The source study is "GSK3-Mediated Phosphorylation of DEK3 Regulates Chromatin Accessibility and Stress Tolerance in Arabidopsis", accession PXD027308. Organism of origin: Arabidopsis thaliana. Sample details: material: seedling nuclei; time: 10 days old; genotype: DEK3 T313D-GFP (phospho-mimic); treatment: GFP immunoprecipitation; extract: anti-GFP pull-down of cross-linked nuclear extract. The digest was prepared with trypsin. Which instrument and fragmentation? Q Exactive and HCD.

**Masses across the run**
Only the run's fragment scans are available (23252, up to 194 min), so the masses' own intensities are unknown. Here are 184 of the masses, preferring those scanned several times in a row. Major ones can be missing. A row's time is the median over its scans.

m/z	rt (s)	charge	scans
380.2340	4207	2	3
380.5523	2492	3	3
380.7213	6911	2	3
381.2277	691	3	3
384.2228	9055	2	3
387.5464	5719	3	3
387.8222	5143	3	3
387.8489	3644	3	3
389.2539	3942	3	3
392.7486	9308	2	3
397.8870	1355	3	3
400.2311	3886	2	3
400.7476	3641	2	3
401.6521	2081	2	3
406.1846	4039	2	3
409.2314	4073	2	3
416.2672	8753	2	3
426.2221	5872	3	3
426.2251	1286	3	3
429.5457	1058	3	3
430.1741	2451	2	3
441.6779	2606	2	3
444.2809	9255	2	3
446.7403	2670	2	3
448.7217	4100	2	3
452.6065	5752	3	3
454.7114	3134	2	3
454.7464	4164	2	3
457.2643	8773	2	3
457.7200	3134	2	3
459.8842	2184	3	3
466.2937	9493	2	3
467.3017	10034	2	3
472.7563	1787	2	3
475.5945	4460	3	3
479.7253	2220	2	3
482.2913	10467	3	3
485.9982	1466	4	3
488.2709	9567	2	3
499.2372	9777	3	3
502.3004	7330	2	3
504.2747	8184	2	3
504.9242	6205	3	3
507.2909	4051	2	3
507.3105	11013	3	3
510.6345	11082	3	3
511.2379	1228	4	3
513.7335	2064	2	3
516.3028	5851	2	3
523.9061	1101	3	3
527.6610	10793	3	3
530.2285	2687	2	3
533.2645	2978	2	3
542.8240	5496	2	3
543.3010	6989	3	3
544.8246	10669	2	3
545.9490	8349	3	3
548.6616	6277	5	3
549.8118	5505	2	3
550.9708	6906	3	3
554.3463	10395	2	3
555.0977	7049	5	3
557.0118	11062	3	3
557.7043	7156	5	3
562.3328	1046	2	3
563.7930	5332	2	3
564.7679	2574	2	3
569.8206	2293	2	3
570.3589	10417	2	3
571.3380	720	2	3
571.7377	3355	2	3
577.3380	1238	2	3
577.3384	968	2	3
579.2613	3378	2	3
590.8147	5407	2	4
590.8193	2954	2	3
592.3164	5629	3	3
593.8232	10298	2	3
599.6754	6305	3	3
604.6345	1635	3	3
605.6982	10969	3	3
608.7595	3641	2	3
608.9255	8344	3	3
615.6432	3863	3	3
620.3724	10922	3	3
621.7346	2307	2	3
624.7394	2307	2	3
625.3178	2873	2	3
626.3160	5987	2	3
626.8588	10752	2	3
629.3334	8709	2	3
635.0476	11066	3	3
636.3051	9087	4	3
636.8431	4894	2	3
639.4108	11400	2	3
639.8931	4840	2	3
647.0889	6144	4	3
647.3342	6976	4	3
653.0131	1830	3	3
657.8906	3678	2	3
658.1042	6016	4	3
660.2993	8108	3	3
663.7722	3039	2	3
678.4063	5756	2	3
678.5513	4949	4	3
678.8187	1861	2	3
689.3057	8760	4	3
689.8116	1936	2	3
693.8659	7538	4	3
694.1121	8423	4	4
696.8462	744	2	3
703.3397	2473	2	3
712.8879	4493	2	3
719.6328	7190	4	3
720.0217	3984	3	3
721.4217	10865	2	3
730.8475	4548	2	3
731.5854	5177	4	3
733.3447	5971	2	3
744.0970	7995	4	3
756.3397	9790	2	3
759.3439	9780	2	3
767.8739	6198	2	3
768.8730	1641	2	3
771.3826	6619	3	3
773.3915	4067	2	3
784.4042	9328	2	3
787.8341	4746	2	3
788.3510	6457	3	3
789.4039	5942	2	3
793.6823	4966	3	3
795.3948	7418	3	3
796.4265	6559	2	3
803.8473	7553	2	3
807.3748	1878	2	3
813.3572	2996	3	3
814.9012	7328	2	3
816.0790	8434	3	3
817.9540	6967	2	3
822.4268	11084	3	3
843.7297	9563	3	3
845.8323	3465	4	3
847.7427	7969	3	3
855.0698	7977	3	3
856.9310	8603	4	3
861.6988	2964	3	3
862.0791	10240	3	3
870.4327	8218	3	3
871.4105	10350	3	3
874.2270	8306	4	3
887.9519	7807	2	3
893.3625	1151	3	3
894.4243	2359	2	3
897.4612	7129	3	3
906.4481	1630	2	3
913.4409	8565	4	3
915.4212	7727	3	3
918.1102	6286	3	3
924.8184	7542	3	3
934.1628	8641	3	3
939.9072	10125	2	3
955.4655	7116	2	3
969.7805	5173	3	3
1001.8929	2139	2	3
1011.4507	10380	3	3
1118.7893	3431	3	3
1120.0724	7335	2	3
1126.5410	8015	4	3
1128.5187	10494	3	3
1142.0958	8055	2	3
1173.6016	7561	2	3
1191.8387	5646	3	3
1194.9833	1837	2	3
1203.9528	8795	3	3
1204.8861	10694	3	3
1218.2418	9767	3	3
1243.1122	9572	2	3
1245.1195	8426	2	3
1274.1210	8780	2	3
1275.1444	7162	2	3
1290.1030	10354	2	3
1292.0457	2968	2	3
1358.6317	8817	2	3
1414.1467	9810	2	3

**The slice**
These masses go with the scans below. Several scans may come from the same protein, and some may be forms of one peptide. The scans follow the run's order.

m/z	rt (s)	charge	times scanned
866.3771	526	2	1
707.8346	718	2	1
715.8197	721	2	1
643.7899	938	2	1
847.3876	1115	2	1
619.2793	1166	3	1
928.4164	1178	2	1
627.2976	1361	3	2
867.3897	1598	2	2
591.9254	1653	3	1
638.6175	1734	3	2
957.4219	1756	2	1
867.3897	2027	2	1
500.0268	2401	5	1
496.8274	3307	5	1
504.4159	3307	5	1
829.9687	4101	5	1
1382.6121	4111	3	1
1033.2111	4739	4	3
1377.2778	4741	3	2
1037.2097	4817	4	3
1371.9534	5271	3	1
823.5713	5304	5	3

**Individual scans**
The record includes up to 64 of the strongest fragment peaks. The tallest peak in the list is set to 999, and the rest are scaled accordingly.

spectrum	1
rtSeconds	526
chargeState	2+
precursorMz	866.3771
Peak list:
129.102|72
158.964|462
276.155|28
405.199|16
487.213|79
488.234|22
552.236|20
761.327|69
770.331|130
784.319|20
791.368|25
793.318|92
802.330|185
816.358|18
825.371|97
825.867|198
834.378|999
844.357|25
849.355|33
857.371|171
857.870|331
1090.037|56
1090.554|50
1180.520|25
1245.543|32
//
Explained peaks: {"129.102": "y1-H2O+", "276.155": "y2+", "405.199": "y3+", "487.213": "b4+", "488.234": "y4-CH4SO+", "552.236": "y4+", "770.331": "y13-CH4SO++", "784.319": "b13-H2O++", "791.368": "y6-NH3+", "793.318": "b13++", "802.330": "y13++", "834.378": "prec-CH4SO++", "857.371": "prec-H2O++", "857.870": "prec-NH3++", "1180.520": "b10+", "1245.543": "y10+"}
Likeliest peptide: KNEDNAETQKM[Oxidation]EEK plus a sodium ion in place of a proton (+21.982 Da), site not determined
Est. probability: 0.40

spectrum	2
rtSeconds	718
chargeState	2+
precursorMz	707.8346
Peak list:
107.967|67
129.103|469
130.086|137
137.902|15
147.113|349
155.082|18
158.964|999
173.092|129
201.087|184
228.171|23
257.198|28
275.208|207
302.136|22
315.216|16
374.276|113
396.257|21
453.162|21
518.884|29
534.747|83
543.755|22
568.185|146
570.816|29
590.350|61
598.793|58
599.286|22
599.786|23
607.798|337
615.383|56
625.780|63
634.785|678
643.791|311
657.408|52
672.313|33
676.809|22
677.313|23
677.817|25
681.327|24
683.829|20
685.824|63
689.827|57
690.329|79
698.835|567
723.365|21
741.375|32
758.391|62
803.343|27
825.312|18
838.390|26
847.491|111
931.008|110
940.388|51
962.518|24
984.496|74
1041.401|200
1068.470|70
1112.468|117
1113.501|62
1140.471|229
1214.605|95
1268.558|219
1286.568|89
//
Explained peaks: {"129.103": "y1-H2O+", "130.086": "y1-NH3+", "147.113": "y1+", "173.092": "a2+", "201.087": "b2+", "228.171": "VK internal", "257.198": "y2-H2O+", "275.208": "y2+", "302.136": "b3+", "374.276": "y3+", "453.162": "b4+", "568.185": "b5+", "590.350": "y5+", "598.793": "y10-H2O++", "599.286": "y10-NH3++", "599.786": "y10-NH3++ isotope", "607.798": "y10++", "625.780": "b11-H2O++", "634.785": "b11++", "672.313": "y11++", "698.835": "prec-H2O++", "847.491": "y7+", "962.518": "y8+", "1041.401": "b9+", "1112.468": "a10+", "1140.471": "b10+", "1214.605": "y10+", "1268.558": "b11+"}
Likeliest peptide: AETEDKESEVKK, carrying a sodium ion in place of a proton (+21.982 Da) at an undetermined site
Est. probability: 0.90

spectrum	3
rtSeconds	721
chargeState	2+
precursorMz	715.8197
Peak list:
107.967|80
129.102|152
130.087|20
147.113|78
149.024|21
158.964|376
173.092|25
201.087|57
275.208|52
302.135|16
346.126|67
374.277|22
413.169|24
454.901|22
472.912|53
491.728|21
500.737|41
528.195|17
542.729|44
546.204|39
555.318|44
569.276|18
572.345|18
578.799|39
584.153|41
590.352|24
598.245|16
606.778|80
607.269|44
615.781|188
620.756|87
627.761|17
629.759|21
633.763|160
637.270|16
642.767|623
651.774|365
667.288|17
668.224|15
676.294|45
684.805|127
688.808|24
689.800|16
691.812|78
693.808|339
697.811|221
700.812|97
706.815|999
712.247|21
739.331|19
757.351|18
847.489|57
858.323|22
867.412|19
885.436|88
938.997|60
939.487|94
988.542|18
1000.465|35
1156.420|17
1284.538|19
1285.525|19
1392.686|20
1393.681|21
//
Compared with scan 2, this peptide measures about 15.97 Da heavier. The peaks in common include that scan's b2+, b3+, y1+, y2+, y3+ and y5+. Moved by the same mass, divided by the ion's charge: scan 2's b11+ to 1284.538, b11++ to 642.767, y10++ to 615.781.
Explained peaks: {"129.102": "y1-H2O+", "130.087": "y1-NH3+", "147.113": "y1+", "173.092": "a2+", "201.087": "b2+", "275.208": "y2+", "302.135": "b3+", "346.126": "TED internal", "374.277": "y3+", "413.169": "b4-H2O+", "491.728": "y8-H2O++", "500.737": "y8++", "528.195": "b5-H2O+", "546.204": "b5+", "572.345": "y5-H2O+", "590.352": "y5+", "606.778": "y10-H2O++", "607.269": "y10-NH3++", "615.781": "y10++", "633.763": "b11-H2O++", "642.767": "b11++", "706.815": "prec-H2O++", "739.331": "y6-H2O+", "885.436": "y7+", "1000.465": "y8+", "1284.538": "b11+"}
Likeliest peptide: AETEDKESEVKK with a calcium ion in place of two protons (+37.947 Da) (unlocalised)
Est. probability: 0.90

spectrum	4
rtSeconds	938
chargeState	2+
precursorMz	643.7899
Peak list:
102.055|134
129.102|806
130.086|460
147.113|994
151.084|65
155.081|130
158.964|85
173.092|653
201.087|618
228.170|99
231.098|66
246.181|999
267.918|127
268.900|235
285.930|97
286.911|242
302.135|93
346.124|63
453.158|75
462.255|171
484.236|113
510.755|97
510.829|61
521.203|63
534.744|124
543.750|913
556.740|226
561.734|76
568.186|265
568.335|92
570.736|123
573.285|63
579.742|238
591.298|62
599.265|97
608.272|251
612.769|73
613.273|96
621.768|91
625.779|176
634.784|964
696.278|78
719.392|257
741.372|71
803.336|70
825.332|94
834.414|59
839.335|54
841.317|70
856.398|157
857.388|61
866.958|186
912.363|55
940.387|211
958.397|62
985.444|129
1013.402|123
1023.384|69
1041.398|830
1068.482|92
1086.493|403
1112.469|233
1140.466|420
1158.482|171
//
Compared with scan 2, the neutral mass is about 128.09 Da lighter. The peaks in common include scan 2's b2+, b3+, b5+, b9+, b10+ and y1+. Moved by the same mass, divided by the ion's charge: scan 2's b11++ to 570.736 (b10++ here), y3+ to 246.181 (y2+ here), y5+ to 462.255 (y4+ here), y7+ to 719.392 (y6+ here), y10+ to 1086.493 (y9+ here).
Explained peaks: {"102.055": "Imm-E", "129.102": "y1-H2O+", "130.086": "y1-NH3+", "147.113": "y1+", "173.092": "a2+", "201.087": "b2+", "228.170": "y2-H2O+", "231.098": "ET internal", "246.181": "y2+", "302.135": "b3+", "346.124": "ESE internal", "462.255": "y4+", "521.203": "b9++", "534.744": "y9-H2O++", "543.750": "y9++", "561.734": "b10-H2O++", "568.186": "b5+", "570.736": "b10++", "573.285": "y5-H2O+", "591.298": "y5+", "599.265": "y10-H2O++", "608.272": "y10++", "634.784": "prec-H2O++", "696.278": "b6+", "719.392": "y6+", "856.398": "y7+", "912.363": "b8+", "985.444": "y8+", "1013.402": "a9+", "1023.384": "b9-H2O+", "1041.398": "b9+", "1068.482": "y9-H2O+", "1086.493": "y9+", "1112.469": "a10+", "1140.466": "b10+"}
Likeliest peptide: AETEDKESEVK with a sodium ion in place of a proton (+21.982 Da) (unlocalised)
Est. probability: 0.90

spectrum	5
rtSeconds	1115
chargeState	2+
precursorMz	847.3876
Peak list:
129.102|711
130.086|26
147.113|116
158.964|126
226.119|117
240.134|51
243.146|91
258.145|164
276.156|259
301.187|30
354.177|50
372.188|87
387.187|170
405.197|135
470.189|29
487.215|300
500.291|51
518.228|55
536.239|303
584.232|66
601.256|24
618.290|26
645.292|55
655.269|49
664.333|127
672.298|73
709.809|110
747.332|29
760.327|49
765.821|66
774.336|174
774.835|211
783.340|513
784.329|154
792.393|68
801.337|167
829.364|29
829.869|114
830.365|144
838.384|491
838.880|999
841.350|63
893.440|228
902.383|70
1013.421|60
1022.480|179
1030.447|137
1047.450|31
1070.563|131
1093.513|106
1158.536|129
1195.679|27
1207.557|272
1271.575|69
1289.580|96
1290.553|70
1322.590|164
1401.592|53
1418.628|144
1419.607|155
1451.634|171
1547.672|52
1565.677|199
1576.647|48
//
Explained peaks: {"129.102": "y1-H2O+", "130.086": "y1-NH3+", "147.113": "y1+", "226.119": "b2-NH3+", "243.146": "b2+", "258.145": "y2-H2O+", "276.156": "y2+", "354.177": "b3-H2O+", "372.188": "b3+", "387.187": "y3-H2O+", "405.197": "y3+", "470.189": "b4-NH3+", "487.215": "b4+", "518.228": "y4-H2O+", "536.239": "y4+", "584.232": "b5-NH3+", "601.256": "b5+", "645.292": "b11++", "655.269": "b6-NH3+", "664.333": "y5+", "672.298": "b6+", "709.809": "b12++", "765.821": "b13-NH3++", "774.336": "b13++", "774.835": "y13-NH3++", "783.340": "y13++", "792.393": "y6+", "801.337": "b7+", "838.384": "prec-H2O++", "838.880": "prec-NH3++", "893.440": "y7+", "902.383": "b8+", "1013.421": "b9-NH3+", "1022.480": "y8+", "1030.447": "b9+", "1093.513": "y9+", "1158.536": "b10+", "1207.557": "y10+", "1271.575": "b11-H2O+", "1289.580": "b11+", "1322.590": "y11+", "1401.592": "b12-NH3+", "1418.628": "b12+", "1451.634": "y12+", "1547.672": "b13+", "1565.677": "y13+"}
Likeliest peptide: KNEDNAETQKMEEK
Est. probability: 0.99

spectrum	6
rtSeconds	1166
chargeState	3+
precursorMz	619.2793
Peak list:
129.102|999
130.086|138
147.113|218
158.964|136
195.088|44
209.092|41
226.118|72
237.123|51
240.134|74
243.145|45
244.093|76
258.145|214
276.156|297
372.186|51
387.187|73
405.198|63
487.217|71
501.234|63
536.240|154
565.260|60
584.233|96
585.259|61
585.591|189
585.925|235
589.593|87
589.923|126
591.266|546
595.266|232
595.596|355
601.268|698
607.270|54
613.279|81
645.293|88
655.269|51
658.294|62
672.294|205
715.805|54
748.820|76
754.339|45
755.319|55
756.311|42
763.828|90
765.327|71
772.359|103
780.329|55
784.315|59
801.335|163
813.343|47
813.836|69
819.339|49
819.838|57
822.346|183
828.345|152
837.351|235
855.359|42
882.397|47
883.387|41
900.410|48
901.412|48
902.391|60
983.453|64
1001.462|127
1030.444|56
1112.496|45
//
Against scan 5, this peptide measures about 162.06 Da heavier. Recurring here: scan 5's b6+, b7+, b8+, b9+, y1+, y2+, y3+ and y4+. Moved by the same mass, divided by the ion's charge: scan 5's b13++ to 855.359.
Explained peaks: {"129.102": "y1-H2O+", "130.086": "y1-NH3+", "147.113": "y1+", "226.118": "b2-NH3+", "243.145": "b2+", "258.145": "y2-H2O+", "276.156": "y2+", "372.186": "b3+", "387.187": "y3-H2O+", "405.198": "y3+", "487.217": "b4+", "536.240": "y4+", "584.233": "b5-NH3+", "601.268": "b5+", "613.279": "prec-H2O+++", "655.269": "b6-NH3+", "672.294": "b6+", "784.315": "b7-NH3+", "801.335": "b7+", "855.359": "b13++", "902.391": "b8+", "1030.444": "b9+"}
Likeliest peptide: KNEDNAETQK[Hex]MEEK
Est. probability: 0.90

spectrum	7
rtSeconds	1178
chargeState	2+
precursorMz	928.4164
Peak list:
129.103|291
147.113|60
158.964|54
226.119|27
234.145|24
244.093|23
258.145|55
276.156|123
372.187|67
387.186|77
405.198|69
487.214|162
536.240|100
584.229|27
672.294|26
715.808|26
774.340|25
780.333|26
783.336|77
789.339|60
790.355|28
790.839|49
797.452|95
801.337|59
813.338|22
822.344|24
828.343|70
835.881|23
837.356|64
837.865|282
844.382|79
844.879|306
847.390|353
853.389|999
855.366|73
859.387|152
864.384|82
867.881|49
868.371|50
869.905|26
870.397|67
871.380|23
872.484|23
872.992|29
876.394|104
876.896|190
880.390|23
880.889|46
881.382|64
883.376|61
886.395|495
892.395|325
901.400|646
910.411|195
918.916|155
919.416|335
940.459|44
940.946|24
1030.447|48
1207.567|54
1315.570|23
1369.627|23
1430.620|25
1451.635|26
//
The same neutral mass as scan 6, at another charge and at about the same time. The peaks in common include scan 6's b6+, b7+, b9+, b13++, y1+, y2+, y3+ and y4+.
Explained peaks: {"129.103": "y1-H2O+", "147.113": "y1+", "226.119": "b2-NH3+", "258.145": "y2-H2O+", "276.156": "y2+", "372.187": "b3+", "387.186": "y3-H2O+", "405.198": "y3+", "487.214": "b4+", "536.240": "y4+", "584.229": "b5-NH3+", "672.294": "b6+", "783.336": "b7-H2O+", "790.839": "b12++", "801.337": "b7+", "855.366": "b13++", "919.416": "prec-H2O++", "1030.447": "b9+", "1369.627": "y10+", "1451.635": "b11+"}
Likeliest peptide: KNEDNAETQK[Hex]MEEK
Est. probability: 0.90

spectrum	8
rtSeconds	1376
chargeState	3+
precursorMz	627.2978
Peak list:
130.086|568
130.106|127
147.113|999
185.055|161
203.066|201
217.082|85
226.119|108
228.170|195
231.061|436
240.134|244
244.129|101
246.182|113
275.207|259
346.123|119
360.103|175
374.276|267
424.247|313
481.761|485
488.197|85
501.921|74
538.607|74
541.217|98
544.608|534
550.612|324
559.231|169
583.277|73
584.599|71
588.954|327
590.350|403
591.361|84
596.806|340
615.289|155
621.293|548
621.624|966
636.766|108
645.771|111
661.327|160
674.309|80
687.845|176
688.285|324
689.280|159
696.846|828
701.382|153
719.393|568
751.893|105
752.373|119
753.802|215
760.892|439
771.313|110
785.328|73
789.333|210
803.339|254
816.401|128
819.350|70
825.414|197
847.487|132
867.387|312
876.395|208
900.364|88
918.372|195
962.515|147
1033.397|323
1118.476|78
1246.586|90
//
Against scan 3, this peptide measures about 449.25 Da heavier. Shared peaks include that scan's y1+, y2+, y3+ and y5+. Moved by the same mass, divided by the ion's charge: that scan's b11++ to 867.387 (b15++ here).
Explained peaks: {"130.086": "y1-NH3+", "147.113": "y1+", "203.066": "a2+", "217.082": "ES internal", "228.170": "VK internal", "231.061": "b2+", "244.129": "DK internal", "275.207": "y2+", "346.123": "TED internal", "360.103": "b3+", "374.276": "y3+", "424.247": "y7++", "481.761": "y8++", "488.197": "b4+", "550.612": "y14+++", "559.231": "b5+", "588.954": "y15+++", "590.350": "y5+", "596.806": "y10++", "621.293": "prec-H2O+++", "621.624": "prec-NH3+++", "636.766": "b11-H2O++", "645.771": "b11++", "661.327": "y11++", "687.845": "y12-H2O++", "689.280": "b12++", "696.846": "y12++", "701.382": "y6-H2O+", "719.393": "y6+", "751.893": "y13-H2O++", "752.373": "y13-NH3++", "753.802": "b13++", "760.892": "y13++", "771.313": "b7-H2O+", "803.339": "b14++", "816.401": "y14-H2O++", "825.414": "y14++", "847.487": "y7+", "867.387": "b15++", "900.364": "b8-H2O+", "918.372": "b8+", "962.515": "y8+", "1033.397": "b9+"}
Likeliest peptide: DDEKAETEDKESEVKK
Est. probability: 0.99

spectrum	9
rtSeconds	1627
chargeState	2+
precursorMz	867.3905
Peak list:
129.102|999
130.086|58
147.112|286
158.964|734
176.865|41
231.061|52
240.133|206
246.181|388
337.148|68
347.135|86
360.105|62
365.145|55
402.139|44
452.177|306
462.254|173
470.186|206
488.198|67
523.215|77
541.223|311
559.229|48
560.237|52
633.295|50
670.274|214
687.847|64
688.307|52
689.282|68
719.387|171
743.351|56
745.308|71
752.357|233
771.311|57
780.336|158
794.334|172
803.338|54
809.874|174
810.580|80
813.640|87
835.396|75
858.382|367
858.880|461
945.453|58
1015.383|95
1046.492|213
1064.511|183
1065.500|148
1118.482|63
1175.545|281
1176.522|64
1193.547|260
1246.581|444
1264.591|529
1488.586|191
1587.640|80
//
Explained peaks: {"129.102": "y1-H2O+", "130.086": "y1-NH3+", "147.112": "y1+", "231.061": "b2+", "240.133": "E[Dehydrated]K internal", "246.181": "y2+", "452.177": "b4-H2O+", "462.254": "y4+", "470.186": "b4+", "523.215": "b5-H2O+", "541.223": "b5+", "670.274": "b6+", "687.847": "y12-H2O++", "719.387": "y6+", "743.351": "y13-H2O++", "752.357": "y13++", "771.311": "b7+", "794.334": "b14++", "809.874": "y14++", "858.382": "prec-H2O++", "858.880": "prec-NH3++", "945.453": "y8-H2O+", "1015.383": "b9+", "1046.492": "y9-H2O+", "1064.511": "y9+", "1175.545": "y10-H2O+", "1176.522": "y10-NH3+", "1193.547": "y10+", "1246.581": "y11-H2O+", "1264.591": "y11+", "1488.586": "b13+", "1587.640": "b14+"}
Likeliest peptide: DDE[Dehydrated]KAETEDKESEVK
Est. probability: 0.20
Competing matches: DDEKAE[Dehydrated]TEDKESEVK (0.10); DDEKAETED[Dehydrated]KESEVK (0.10)
The peaks do not settle the modification site.

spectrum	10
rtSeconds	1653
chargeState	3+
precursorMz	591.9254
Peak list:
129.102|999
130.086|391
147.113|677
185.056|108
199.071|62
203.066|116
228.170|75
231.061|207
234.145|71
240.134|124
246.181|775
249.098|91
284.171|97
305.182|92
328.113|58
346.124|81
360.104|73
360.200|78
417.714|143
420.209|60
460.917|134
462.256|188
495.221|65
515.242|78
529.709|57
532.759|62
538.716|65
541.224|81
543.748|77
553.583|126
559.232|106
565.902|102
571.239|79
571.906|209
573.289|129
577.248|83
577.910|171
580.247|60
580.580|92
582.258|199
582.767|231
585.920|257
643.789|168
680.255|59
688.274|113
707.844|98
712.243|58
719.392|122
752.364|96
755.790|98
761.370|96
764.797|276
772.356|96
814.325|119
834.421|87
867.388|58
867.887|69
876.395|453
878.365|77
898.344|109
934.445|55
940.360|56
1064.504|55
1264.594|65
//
Relative to scan 4, this peptide measures about 487.19 Da heavier. Shared peaks include scan 4's y1+, y2+, y4+, y6+ and y9++. Shifted by that mass, divided by the ion's charge: that scan's b2+ to 688.274 (b6+ here), b9++ to 764.797 (b13++ here), b10++ to 814.325 (b14++ here).
Explained peaks: {"129.102": "y1-H2O+", "130.086": "y1-NH3+", "147.113": "y1+", "203.066": "a2+", "228.170": "y2-H2O+", "231.061": "b2+", "246.181": "y2+", "328.113": "ESE-H2O internal", "346.124": "ESE internal", "360.104": "b3+", "360.200": "y6++", "417.714": "y7++", "462.256": "y4+", "515.242": "y13+++", "541.224": "b5-H2O+", "543.748": "y9++", "553.583": "y14+++", "559.232": "b5+", "573.289": "y5-H2O+", "585.920": "prec-H2O+++", "643.789": "y11++", "688.274": "b6+", "707.844": "y12++", "719.392": "y6+", "755.790": "b13-H2O++", "764.797": "b13++", "772.356": "y13++", "814.325": "b14++", "834.421": "y7+", "940.360": "b8+"}
Likeliest peptide: DDEKAETEDKESEVK plus a sodium ion in place of a proton (+21.982 Da), site not determined
Est. probability: 0.90

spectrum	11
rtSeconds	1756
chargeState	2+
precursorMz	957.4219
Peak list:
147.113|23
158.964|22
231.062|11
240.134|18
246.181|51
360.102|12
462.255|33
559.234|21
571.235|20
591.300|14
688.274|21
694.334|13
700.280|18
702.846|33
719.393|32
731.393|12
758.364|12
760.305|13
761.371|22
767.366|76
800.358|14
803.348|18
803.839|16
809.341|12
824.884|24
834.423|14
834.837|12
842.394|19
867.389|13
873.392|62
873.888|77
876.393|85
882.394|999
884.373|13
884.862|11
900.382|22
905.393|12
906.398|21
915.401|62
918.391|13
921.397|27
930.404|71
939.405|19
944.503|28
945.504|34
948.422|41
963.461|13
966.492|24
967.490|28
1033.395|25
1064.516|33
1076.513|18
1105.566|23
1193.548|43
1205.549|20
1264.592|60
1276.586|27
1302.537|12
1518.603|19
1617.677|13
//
Compared with scan 8, this peptide measures about 33.96 Da heavier. Recurring here: scan 8's b2+, b3+ and y1+. Shifted by that mass, divided by the ion's charge: scan 8's b15++ to 884.373 (b14++ here), y14++ to 842.394 (y13++ here).
Explained peaks: {"147.113": "y1+", "231.062": "b2+", "246.181": "y2+", "360.102": "b3+", "462.255": "y4+", "591.300": "y5+", "719.393": "y6+", "834.423": "y7+", "834.837": "b13++", "842.394": "y13++", "884.373": "b14++", "948.422": "prec-H2O++", "963.461": "y8+", "1064.516": "y9+", "1193.548": "y10+", "1264.592": "y11+"}
Likeliest peptide: DDEK[Hex]AETEDKESEVK
Est. probability: 0.90

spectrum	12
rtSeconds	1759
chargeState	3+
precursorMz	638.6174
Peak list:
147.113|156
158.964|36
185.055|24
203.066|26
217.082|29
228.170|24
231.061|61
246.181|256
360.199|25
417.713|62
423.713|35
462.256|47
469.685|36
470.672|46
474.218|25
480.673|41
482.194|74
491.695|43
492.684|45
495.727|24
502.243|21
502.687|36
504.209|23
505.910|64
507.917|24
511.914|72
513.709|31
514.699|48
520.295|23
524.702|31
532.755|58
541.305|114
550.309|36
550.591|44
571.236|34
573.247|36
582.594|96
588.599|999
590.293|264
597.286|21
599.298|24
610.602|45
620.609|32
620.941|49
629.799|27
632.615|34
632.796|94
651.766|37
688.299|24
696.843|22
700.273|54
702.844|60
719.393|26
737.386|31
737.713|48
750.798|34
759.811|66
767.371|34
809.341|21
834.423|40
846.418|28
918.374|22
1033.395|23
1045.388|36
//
The same neutral mass as scan 11, at another charge and at about the same time. Shared peaks include that scan's b2+, y1+, y2+, y4+, y6+ and y7+.
Explained peaks: {"147.113": "y1+", "203.066": "a2+", "228.170": "y2-H2O+", "231.061": "b2+", "246.181": "y2+", "360.199": "y6++", "417.713": "y7++", "462.256": "y4+", "474.218": "TEDK internal", "532.755": "y9++", "597.286": "y10++", "632.615": "prec-H2O+++", "632.796": "y11++", "719.393": "y6+", "834.423": "y7+"}
Likeliest peptide: DDEK[Hex]AETEDKESEVK
Est. probability: 0.80

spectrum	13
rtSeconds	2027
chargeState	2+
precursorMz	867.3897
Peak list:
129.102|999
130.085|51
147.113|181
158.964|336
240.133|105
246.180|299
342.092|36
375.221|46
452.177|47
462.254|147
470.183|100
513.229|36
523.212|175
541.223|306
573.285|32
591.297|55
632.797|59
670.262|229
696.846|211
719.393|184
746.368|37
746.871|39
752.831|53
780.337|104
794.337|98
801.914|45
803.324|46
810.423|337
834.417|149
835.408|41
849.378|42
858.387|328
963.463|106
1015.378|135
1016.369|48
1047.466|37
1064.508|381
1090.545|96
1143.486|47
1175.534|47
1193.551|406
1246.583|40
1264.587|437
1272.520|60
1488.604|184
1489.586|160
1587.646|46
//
Explained peaks: {"129.102": "y1-H2O+", "130.085": "y1-NH3+", "147.113": "y1+", "246.180": "y2+", "342.092": "b3+", "375.221": "y3+", "452.177": "b4-H2O+", "462.254": "y4+", "470.183": "b4+", "513.229": "a5+", "523.212": "b5-H2O+", "541.223": "b5+", "573.285": "y5-H2O+", "591.297": "y5+", "632.797": "y11++", "670.262": "b6+", "696.846": "y12++", "719.393": "y6+", "794.337": "b14++", "834.417": "y7+", "858.387": "prec-H2O++", "963.463": "y8+", "1015.378": "b9+", "1064.508": "y9+", "1143.486": "b10+", "1175.534": "y10-H2O+", "1193.551": "y10+", "1246.583": "y11-H2O+", "1264.587": "y11+", "1272.520": "b11+", "1488.604": "b13+", "1587.646": "b14+"}
Likeliest peptide: D[Dehydrated]DEKAETEDKESEVK
Est. probability: 0.40
Competing matches: DD[Dehydrated]EKAETEDKESEVK (0.40); DDE[Dehydrated]KAETEDKESEVK (0.05)
The peaks do not settle the modification site.

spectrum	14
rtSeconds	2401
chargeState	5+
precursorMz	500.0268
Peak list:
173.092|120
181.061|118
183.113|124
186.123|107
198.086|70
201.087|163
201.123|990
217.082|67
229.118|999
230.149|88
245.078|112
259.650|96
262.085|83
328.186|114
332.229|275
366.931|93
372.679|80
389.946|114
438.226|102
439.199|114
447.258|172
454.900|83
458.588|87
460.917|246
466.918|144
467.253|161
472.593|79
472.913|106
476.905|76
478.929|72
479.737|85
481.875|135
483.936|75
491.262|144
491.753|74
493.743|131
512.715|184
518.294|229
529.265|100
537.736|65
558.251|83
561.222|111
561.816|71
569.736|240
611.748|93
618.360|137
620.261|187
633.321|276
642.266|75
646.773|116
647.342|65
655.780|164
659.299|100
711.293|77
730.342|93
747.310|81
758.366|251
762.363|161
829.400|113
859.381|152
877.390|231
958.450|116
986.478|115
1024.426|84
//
Explained peaks: {"173.092": "AT internal", "186.123": "GK internal", "201.087": "AE internal", "201.123": "a2+", "217.082": "DE-CO internal", "229.118": "b2+", "230.149": "TK internal", "245.078": "DE internal", "259.650": "y5++", "262.085": "NM[Oxidation] internal", "328.186": "b3+", "332.229": "y3+", "372.679": "y7-H2O++", "439.199": "y8++", "447.258": "y4+", "493.743": "b9++", "512.715": "y9++", "518.294": "y5+", "529.265": "b10++", "537.736": "y10-CH4SO++", "561.222": "y10-NH3++", "569.736": "y10++", "611.748": "y11-NH3++", "620.261": "y11++", "633.321": "y6+", "646.773": "y12-H2O++", "655.780": "y12++", "711.293": "y13-H2O++", "747.310": "y14-NH3++", "762.363": "y7+", "859.381": "y8-H2O+", "877.390": "y8+", "986.478": "b9+", "1024.426": "y9+"}
Likeliest peptide: VEVTKDEGQAEATNM[Oxidation]DEDADGKK
Est. probability: 0.99

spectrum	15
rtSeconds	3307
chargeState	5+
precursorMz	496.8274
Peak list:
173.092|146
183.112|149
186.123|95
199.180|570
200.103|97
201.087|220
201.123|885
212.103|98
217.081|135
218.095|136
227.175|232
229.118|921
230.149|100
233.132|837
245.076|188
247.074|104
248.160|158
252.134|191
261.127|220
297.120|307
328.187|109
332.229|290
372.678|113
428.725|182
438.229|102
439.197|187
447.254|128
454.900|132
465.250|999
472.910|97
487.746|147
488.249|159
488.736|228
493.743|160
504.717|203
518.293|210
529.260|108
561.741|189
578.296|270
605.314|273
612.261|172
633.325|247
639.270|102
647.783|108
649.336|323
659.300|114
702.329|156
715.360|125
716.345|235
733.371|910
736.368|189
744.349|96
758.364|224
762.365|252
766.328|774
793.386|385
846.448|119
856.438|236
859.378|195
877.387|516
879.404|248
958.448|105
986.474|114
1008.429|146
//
Compared with scan 14, this peptide measures about 16.00 Da lighter. Recurring here: that scan's b10++, y3+, y4+, y5+, y6+, y7+, y8+ and y8++. Moved by the same mass, divided by the ion's charge: scan 14's y9+ to 1008.429, y9++ to 504.717, y10++ to 561.741, y11++ to 612.261, y12++ to 647.783.
Explained peaks: {"201.123": "a2+", "229.118": "b2+", "328.187": "b3+", "332.229": "y3+", "372.678": "y7-H2O++", "439.197": "y8++", "447.254": "y4+", "493.743": "b9++", "504.717": "y9++", "518.293": "y5+", "529.260": "b10++", "561.741": "y10++", "612.261": "y11++", "633.325": "y6+", "639.270": "y12-NH3++", "647.783": "y12++", "744.349": "y7-H2O+", "762.365": "y7+", "859.378": "y8-H2O+", "877.387": "y8+", "986.474": "b9+", "1008.429": "y9+"}
Likeliest peptide: VEVTKDEGQAEATNMDEDADGKK
Est. probability: 0.99

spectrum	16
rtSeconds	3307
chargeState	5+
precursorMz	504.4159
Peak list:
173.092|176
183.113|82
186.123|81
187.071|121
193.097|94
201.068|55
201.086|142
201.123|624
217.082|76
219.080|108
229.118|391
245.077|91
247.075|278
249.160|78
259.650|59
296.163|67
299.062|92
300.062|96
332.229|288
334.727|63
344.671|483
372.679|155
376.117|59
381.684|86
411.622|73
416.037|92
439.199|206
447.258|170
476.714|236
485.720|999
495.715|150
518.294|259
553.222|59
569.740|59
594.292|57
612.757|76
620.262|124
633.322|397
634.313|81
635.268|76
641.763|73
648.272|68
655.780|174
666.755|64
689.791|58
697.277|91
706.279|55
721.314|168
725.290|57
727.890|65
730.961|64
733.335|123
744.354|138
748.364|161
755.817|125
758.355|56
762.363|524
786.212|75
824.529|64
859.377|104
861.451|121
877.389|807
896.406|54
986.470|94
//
Relative to scan 15, the neutral mass is about 37.94 Da heavier. Recurring here: scan 15's b9+, y3+, y4+, y5+, y6+, y7+, y8+ and y8++.
Explained peaks: {"173.092": "AT internal", "186.123": "GK internal", "187.071": "EG internal", "201.123": "a2+", "217.082": "DE-CO internal", "219.080": "MD-CO internal", "229.118": "b2+", "245.077": "DE internal", "247.075": "MD internal", "259.650": "y5++", "332.229": "y3+", "372.679": "y7-H2O++", "376.117": "MDE internal", "381.684": "y7++", "439.199": "y8++", "447.258": "y4+", "495.715": "y9-H2O++", "518.294": "y5+", "553.222": "y10-NH3++", "612.757": "b11++", "633.322": "y6+", "648.272": "b12++", "689.791": "b13-H2O++", "697.277": "y19+++", "730.961": "y20+++", "744.354": "y7-H2O+", "755.817": "b14++", "762.363": "y7+", "859.377": "y8-H2O+", "877.389": "y8+", "986.470": "b9+"}
Likeliest peptide: VEVTKDEGQAEATNMDEDADGKK plus a calcium ion in place of two protons (+37.947 Da), site not determined
Est. probability: 0.90

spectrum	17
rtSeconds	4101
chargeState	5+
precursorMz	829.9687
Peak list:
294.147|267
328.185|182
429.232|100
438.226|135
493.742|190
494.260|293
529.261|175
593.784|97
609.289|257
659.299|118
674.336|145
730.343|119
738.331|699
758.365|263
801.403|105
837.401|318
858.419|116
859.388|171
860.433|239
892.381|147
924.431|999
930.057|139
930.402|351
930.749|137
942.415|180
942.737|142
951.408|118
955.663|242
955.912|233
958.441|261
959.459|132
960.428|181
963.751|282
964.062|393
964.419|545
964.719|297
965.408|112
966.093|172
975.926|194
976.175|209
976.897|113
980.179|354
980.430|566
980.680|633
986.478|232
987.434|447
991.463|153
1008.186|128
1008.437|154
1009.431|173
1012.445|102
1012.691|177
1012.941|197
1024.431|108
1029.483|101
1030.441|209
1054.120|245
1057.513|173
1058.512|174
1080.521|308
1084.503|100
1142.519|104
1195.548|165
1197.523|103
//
Relative to scan 14, this peptide measures about 1649.71 Da heavier. The peaks in common include that scan's b3+, b9+, b9++ and b10++. Moved by the same mass, divided by the ion's charge: scan 14's y5++ to 1084.503 (y20++ here).
Explained peaks: {"294.147": "y2+", "328.185": "b3+", "429.232": "b4+", "493.742": "b9++", "494.260": "y4+", "529.261": "b10++", "593.784": "b11++", "609.289": "y5+", "674.336": "y6-CH4SO+", "738.331": "y6+", "801.403": "b7+", "837.401": "y7+", "858.419": "b8+", "860.433": "y8-CH4SO+", "924.431": "y8+", "930.057": "y25+++", "963.751": "y26+++", "986.478": "b9+", "987.434": "y27+++", "991.463": "y18++", "1030.441": "y28+++", "1054.120": "y29+++", "1057.513": "b10+", "1058.512": "b10+ isotope", "1080.521": "y10+", "1084.503": "y20++", "1195.548": "y11+", "1197.523": "y22-H2O++"}
Likeliest peptide: VEVTKDEGQAEATNM[Oxidation]DEDADGKKEQTDDGVSVEDTVM[Oxidation]K
Est. probability: 0.99

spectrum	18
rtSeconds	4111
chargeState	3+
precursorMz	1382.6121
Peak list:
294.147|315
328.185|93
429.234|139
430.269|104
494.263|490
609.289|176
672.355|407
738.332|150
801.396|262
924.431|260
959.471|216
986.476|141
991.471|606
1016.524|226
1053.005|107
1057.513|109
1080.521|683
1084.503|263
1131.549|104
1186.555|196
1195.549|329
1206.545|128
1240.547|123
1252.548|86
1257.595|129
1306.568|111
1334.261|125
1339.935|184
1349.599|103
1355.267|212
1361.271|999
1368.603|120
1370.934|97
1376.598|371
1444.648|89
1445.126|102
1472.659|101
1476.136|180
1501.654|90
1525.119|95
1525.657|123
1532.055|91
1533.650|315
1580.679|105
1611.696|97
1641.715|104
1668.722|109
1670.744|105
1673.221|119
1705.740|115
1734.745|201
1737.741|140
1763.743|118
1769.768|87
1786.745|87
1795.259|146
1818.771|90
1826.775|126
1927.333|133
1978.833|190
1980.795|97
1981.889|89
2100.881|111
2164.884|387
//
The same neutral mass as scan 17, in a different charge state and at about the same time. Recurring here: that scan's y4+, y5+, y6+, y8+, y10+, y11+, y18++ and y20++.
Explained peaks: {"294.147": "y2+", "328.185": "b3+", "429.234": "b4+", "494.263": "y4+", "609.289": "y5+", "672.355": "b6+", "738.332": "y6+", "801.396": "b7+", "924.431": "y8+", "959.471": "y18-CH4SO++", "986.476": "b9+", "991.471": "y18++", "1016.524": "y10-CH4SO+", "1057.513": "b10+", "1080.521": "y10+", "1084.503": "y20++", "1131.549": "y11-CH4SO+", "1186.555": "b11+", "1195.549": "y11+", "1206.545": "y22++", "1257.595": "b12+", "1306.568": "y36+++", "1361.271": "prec-CH4SO+++", "1376.598": "prec-H2O+++", "1445.126": "y26++", "1476.136": "b27++", "1533.650": "b28++", "1580.679": "y29++", "1611.696": "b30++", "1668.722": "y15+", "1670.744": "b16-CH4SO+", "1673.221": "y31++", "1705.740": "y32-CH4SO++", "1734.745": "b16+", "1737.741": "y32++", "1786.745": "y33-NH3++", "1795.259": "y33++", "1826.775": "b34++", "2100.881": "b20-CH4SO+", "2164.884": "b20+"}
Likeliest peptide: VEVTKDEGQAEATNM[Oxidation]DEDADGKKEQTDDGVSVEDTVM[Oxidation]K
Est. probability: 0.99

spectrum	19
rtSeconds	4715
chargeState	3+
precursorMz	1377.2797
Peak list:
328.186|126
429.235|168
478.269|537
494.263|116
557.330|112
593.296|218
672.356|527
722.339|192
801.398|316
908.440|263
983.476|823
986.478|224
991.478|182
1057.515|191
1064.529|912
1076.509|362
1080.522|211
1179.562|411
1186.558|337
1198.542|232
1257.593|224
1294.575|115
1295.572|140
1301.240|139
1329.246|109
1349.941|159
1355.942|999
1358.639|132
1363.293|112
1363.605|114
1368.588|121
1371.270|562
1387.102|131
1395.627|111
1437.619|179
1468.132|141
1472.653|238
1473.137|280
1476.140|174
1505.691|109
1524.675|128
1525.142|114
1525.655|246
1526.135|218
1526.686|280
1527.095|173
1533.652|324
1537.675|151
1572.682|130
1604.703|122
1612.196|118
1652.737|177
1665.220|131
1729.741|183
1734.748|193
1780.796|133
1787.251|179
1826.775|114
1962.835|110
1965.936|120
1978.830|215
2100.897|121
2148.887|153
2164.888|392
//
Relative to scan 17, this peptide measures about 15.99 Da lighter. The peaks in common include scan 17's b3+, b4+, b7+, b9+ and b10+. Shifted by that mass: that scan's y4+ to 478.269, y5+ to 593.296, y6+ to 722.339, y8+ to 908.440, y10+ to 1064.529.
Explained peaks: {"328.186": "b3+", "429.235": "b4+", "478.269": "y4+", "557.330": "b5+", "593.296": "y5+", "672.356": "b6+", "722.339": "y6+", "801.398": "b7+", "908.440": "y8+", "983.476": "y18++", "986.478": "b9+", "1057.515": "b10+", "1064.529": "y10+", "1076.509": "y20++", "1179.562": "y11+", "1186.558": "b11+", "1198.542": "y22++", "1257.593": "b12+", "1294.575": "y12+", "1295.572": "y12+ isotope", "1301.240": "y36+++", "1355.942": "prec-CH4SO+++", "1358.639": "b13+", "1371.270": "prec-H2O+++", "1395.627": "y13+", "1476.140": "b27++", "1505.691": "y14-H2O+", "1525.142": "b28-NH3++", "1525.655": "b28-NH3++ isotope", "1533.652": "b28++", "1572.682": "y29++", "1652.737": "y15+", "1665.220": "y31++", "1729.741": "y32++", "1734.748": "b16+", "1787.251": "y33++", "1826.775": "b34++", "1965.936": "y18+", "1978.830": "b18+", "2164.888": "b20+"}
Likeliest peptide: VEVTKDEGQAEATNM[Oxidation]DEDADGKKEQTDDGVSVEDTVMK
Est. probability: 0.99

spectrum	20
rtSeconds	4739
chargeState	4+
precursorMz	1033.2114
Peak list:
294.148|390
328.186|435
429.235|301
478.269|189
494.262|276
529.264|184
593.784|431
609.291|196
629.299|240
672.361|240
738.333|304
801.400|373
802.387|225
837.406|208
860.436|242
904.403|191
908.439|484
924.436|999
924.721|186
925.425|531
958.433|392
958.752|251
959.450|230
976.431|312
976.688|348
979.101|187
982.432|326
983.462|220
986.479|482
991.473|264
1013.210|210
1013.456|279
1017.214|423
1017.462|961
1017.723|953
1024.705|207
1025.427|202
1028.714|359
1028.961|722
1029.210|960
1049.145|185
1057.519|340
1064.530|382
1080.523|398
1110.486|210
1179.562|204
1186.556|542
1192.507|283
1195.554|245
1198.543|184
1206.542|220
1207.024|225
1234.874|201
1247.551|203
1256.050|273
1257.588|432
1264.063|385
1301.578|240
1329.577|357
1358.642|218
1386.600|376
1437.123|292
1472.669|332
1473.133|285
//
Same neutral mass as scan 19, in a different charge state and at about the same time. A modification may sit on another residue here, which would move the fragments between the two sites. Shared peaks include that scan's b4+, b6+, b7+, b9+, b10+, b11+, b12+ and b13+.
Explained peaks: {"294.148": "y2+", "328.186": "b3+", "429.235": "b4+", "494.262": "y4+", "529.264": "b10++", "593.784": "b11++", "609.291": "y5+", "629.299": "b12++", "672.361": "b6+", "738.333": "y6+", "801.400": "b7+", "837.406": "y7+", "860.436": "y8-CH4SO+", "924.436": "y8+", "924.721": "y25+++", "979.101": "b27+++", "986.479": "b9+", "991.473": "y18++", "1017.214": "prec-CH4SO++++", "1017.462": "prec-CH4SO++++ isotope", "1028.714": "prec-H2O++++", "1028.961": "prec-NH3++++", "1029.210": "prec-NH3++++ isotope", "1057.519": "b10+", "1080.523": "y10+", "1110.486": "y31+++", "1186.556": "b11+", "1195.554": "y11+", "1206.542": "y22++", "1257.588": "b12+", "1264.063": "y23++", "1329.577": "y24++", "1358.642": "b13+", "1386.600": "y25++", "1437.123": "y26++", "1472.669": "b14+"}
Likeliest peptide: VEVTKDEGQAEATNMDEDADGKKEQTDDGVSVEDTVM[Oxidation]K
Est. probability: 0.99

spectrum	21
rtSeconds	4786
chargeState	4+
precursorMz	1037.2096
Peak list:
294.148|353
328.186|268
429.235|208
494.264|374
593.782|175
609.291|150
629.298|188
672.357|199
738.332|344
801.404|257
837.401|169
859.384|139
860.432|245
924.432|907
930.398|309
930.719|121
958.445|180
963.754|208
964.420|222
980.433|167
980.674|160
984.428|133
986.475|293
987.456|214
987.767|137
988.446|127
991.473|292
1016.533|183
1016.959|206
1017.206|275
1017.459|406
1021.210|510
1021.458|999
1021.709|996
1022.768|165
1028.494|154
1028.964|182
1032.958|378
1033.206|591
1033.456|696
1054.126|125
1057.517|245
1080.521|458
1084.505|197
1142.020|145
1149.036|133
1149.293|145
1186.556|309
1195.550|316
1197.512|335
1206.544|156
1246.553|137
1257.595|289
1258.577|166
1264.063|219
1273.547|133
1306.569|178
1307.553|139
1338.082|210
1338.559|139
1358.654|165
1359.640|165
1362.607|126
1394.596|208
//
The same neutral mass as scan 17, in a different charge state, but 11 min later. Recurring here: scan 17's y7+, y8+, y10+, y11+, y18++, y20++, y26+++ and y29+++.
Explained peaks: {"294.148": "y2+", "328.186": "b3+", "429.235": "b4+", "494.264": "y4+", "593.782": "b11++", "609.291": "y5+", "629.298": "b12++", "672.357": "b6+", "738.332": "y6+", "801.404": "b7+", "837.401": "y7+", "860.432": "y8-CH4SO+", "924.432": "y8+", "963.754": "y26+++", "984.428": "b27+++", "986.475": "b9+", "991.473": "y18++", "1021.210": "prec-CH4SO++++", "1021.458": "prec-CH4SO++++ isotope", "1021.709": "prec-CH4SO++++ 2nd isotope", "1022.768": "b28+++", "1032.958": "prec-NH3++++", "1033.206": "prec-NH3++++ isotope", "1033.456": "prec-NH3++++ 2nd isotope", "1054.126": "y29+++", "1057.517": "b10+", "1080.521": "y10+", "1084.505": "y20++", "1142.020": "y21++", "1186.556": "b11+", "1195.550": "y11+", "1206.544": "y22++", "1257.595": "b12+", "1264.063": "y23++", "1273.547": "y35+++", "1306.569": "y36+++", "1358.654": "b13+", "1394.596": "y25++"}
Likeliest peptide: VEVTKDEGQAEATNM[Oxidation]DEDADGKKEQTDDGVSVEDTVM[Oxidation]K
Est. probability: 0.99

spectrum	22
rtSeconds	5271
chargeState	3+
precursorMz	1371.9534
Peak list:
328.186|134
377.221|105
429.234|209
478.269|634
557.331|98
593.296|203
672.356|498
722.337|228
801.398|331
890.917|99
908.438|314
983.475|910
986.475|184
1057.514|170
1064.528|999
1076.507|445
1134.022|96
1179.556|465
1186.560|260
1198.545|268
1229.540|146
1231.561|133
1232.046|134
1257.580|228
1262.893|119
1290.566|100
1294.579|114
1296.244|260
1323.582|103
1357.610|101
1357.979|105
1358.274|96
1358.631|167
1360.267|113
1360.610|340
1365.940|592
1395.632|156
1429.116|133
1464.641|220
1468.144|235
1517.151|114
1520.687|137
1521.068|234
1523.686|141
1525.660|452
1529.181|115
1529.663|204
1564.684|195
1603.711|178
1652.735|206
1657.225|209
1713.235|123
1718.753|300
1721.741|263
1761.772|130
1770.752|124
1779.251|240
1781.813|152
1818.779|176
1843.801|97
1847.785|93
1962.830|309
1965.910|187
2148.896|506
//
Relative to scan 20, the neutral mass is about 15.98 Da lighter. Shared peaks include that scan's b4+, b6+, b7+, b9+, b10+, b11+, b12+ and b13+. Moved by the same mass, divided by the ion's charge: scan 20's y8+ to 908.438, y10+ to 1064.528, y11+ to 1179.556, y18++ to 983.475, y22++ to 1198.545.
Explained peaks: {"328.186": "b3+", "377.221": "y3+", "429.234": "b4+", "478.269": "y4+", "557.331": "b5+", "593.296": "y5+", "672.356": "b6+", "722.337": "y6+", "801.398": "b7+", "890.917": "y16++", "908.438": "y8+", "983.475": "y18++", "986.475": "b9+", "1057.514": "b10+", "1064.528": "y10+", "1076.507": "y20++", "1134.022": "y21++", "1179.556": "y11+", "1186.560": "b11+", "1198.545": "y22++", "1231.561": "b23++", "1257.580": "b12+", "1262.893": "y35+++", "1294.579": "y12+", "1358.631": "b13+", "1365.940": "prec-H2O+++", "1395.632": "y13+", "1429.116": "y26++", "1464.641": "y27++", "1468.144": "b27++", "1517.151": "b28-NH3++", "1523.686": "y14+", "1525.660": "b28++", "1529.181": "y28++", "1564.684": "y29++", "1603.711": "b15+", "1652.735": "y15+", "1657.225": "y31++", "1713.235": "y32-NH3++", "1718.753": "b16+", "1721.741": "y32++", "1770.752": "y33-NH3++", "1779.251": "y33++", "1818.779": "b34++", "1847.785": "b17+", "1962.830": "b18+", "2148.896": "b20+"}
Likeliest peptide: VEVTKDEGQAEATNMDEDADGKKEQTDDGVSVEDTVMK
Est. probability: 0.90

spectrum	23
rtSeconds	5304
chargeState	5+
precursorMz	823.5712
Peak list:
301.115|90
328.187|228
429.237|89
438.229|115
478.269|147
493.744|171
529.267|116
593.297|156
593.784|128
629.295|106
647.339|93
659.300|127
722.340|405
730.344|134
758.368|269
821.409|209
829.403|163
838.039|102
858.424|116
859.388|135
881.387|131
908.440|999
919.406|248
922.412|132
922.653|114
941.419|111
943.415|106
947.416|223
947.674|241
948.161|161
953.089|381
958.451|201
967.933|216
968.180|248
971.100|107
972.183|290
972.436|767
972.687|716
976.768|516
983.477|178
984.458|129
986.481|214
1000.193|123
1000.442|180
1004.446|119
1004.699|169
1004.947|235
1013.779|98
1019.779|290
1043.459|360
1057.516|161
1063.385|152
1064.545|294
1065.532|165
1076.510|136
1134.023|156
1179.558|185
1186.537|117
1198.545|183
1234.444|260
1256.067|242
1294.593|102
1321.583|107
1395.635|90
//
The same neutral mass as scan 22, at another charge. Shared peaks include scan 22's y8+, y11+, y12+, y13+, y18++, y20++, y21++ and y22++.
Explained peaks: {"328.187": "b3+", "429.237": "b4+", "478.269": "y4+", "493.744": "b9++", "529.267": "b10++", "593.297": "y5+", "593.784": "b11++", "722.340": "y6+", "821.409": "y7+", "858.424": "b8+", "881.387": "y24+++", "908.440": "y8+", "919.406": "y25+++", "953.089": "y26+++", "976.768": "y27+++", "983.477": "y18++", "986.481": "b9+", "1019.779": "y28+++", "1043.459": "y29+++", "1057.516": "b10+", "1076.510": "y20++", "1134.023": "y21++", "1179.558": "y11+", "1198.545": "y22++", "1256.067": "y23++", "1294.593": "y12+", "1321.583": "y24++", "1395.635": "y13+"}
Likeliest peptide: VEVTKDEGQAEATNMDEDADGKKEQTDDGVSVEDTVMK
Est. probability: 0.99

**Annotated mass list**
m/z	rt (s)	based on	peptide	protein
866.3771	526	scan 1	KNEDNAETQKM[Oxidation]EEK, carrying a sodium ion in place of a proton (+21.982 Da) at an undetermined site (only a guess)	DEK3, if the peptide is right
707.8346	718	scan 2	AETEDKESEVKK, carrying a sodium ion in place of a proton (+21.982 Da) at an undetermined site	DEK3
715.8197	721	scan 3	AETEDKESEVKK plus a calcium ion in place of two protons (+37.947 Da), site not determined	DEK3
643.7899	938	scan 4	AETEDKESEVK with a sodium ion in place of a proton (+21.982 Da) (unlocalised)	DEK3
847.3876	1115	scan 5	KNEDNAETQKMEEK	DEK3
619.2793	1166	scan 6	KNEDNAETQK[Hex]MEEK	DEK3
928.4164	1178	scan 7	KNEDNAETQK[Hex]MEEK	DEK3
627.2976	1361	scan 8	DDEKAETEDKESEVKK	DEK3
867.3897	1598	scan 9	DDE[Dehydrated]KAETEDKESEVK (only a guess)	DEK3, if the peptide is right
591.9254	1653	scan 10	DDEKAETEDKESEVK with a sodium ion in place of a proton (+21.982 Da) (unlocalised)	DEK3
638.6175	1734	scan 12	DDEK[Hex]AETEDKESEVK (uncertain)	DEK3, if the peptide is right
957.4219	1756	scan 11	DDEK[Hex]AETEDKESEVK	DEK3
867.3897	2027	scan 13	D[Dehydrated]DEKAETEDKESEVK (site uncertain)	DEK3
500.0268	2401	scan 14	VEVTKDEGQAEATNM[Oxidation]DEDADGKK	DEK3
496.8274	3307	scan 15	VEVTKDEGQAEATNMDEDADGKK	DEK3
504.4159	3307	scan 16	VEVTKDEGQAEATNMDEDADGKK + a calcium ion in place of two protons (+37.947 Da) (site open)	DEK3
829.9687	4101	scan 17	VEVTKDEGQAEATNM[Oxidation]DEDADGKKEQTDDGVSVEDTVM[Oxidation]K	DEK3
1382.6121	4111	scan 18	VEVTKDEGQAEATNM[Oxidation]DEDADGKKEQTDDGVSVEDTVM[Oxidation]K	DEK3
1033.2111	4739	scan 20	VEVTKDEGQAEATNMDEDADGKKEQTDDGVSVEDTVM[Oxidation]K	DEK3
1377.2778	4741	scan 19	VEVTKDEGQAEATNM[Oxidation]DEDADGKKEQTDDGVSVEDTVMK	DEK3
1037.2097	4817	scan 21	VEVTKDEGQAEATNM[Oxidation]DEDADGKKEQTDDGVSVEDTVM[Oxidation]K	DEK3
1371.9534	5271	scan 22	VEVTKDEGQAEATNMDEDADGKKEQTDDGVSVEDTVMK	DEK3
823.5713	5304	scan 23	VEVTKDEGQAEATNMDEDADGKKEQTDDGVSVEDTVMK	DEK3

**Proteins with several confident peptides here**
- Scans 2, 3, 4, 5, 6, 7, 8, 10, 11, 13, 14, 15, 16, 17, 18, 19, 20, 21, 22 and 23: 7 peptides of DEK domain-containing chromatin-associated protein 3 (DEK3, Q9SUA1). These scans cover residues 61-127 of its 763 residues. Scans 1, 9 and 12 may belong here too.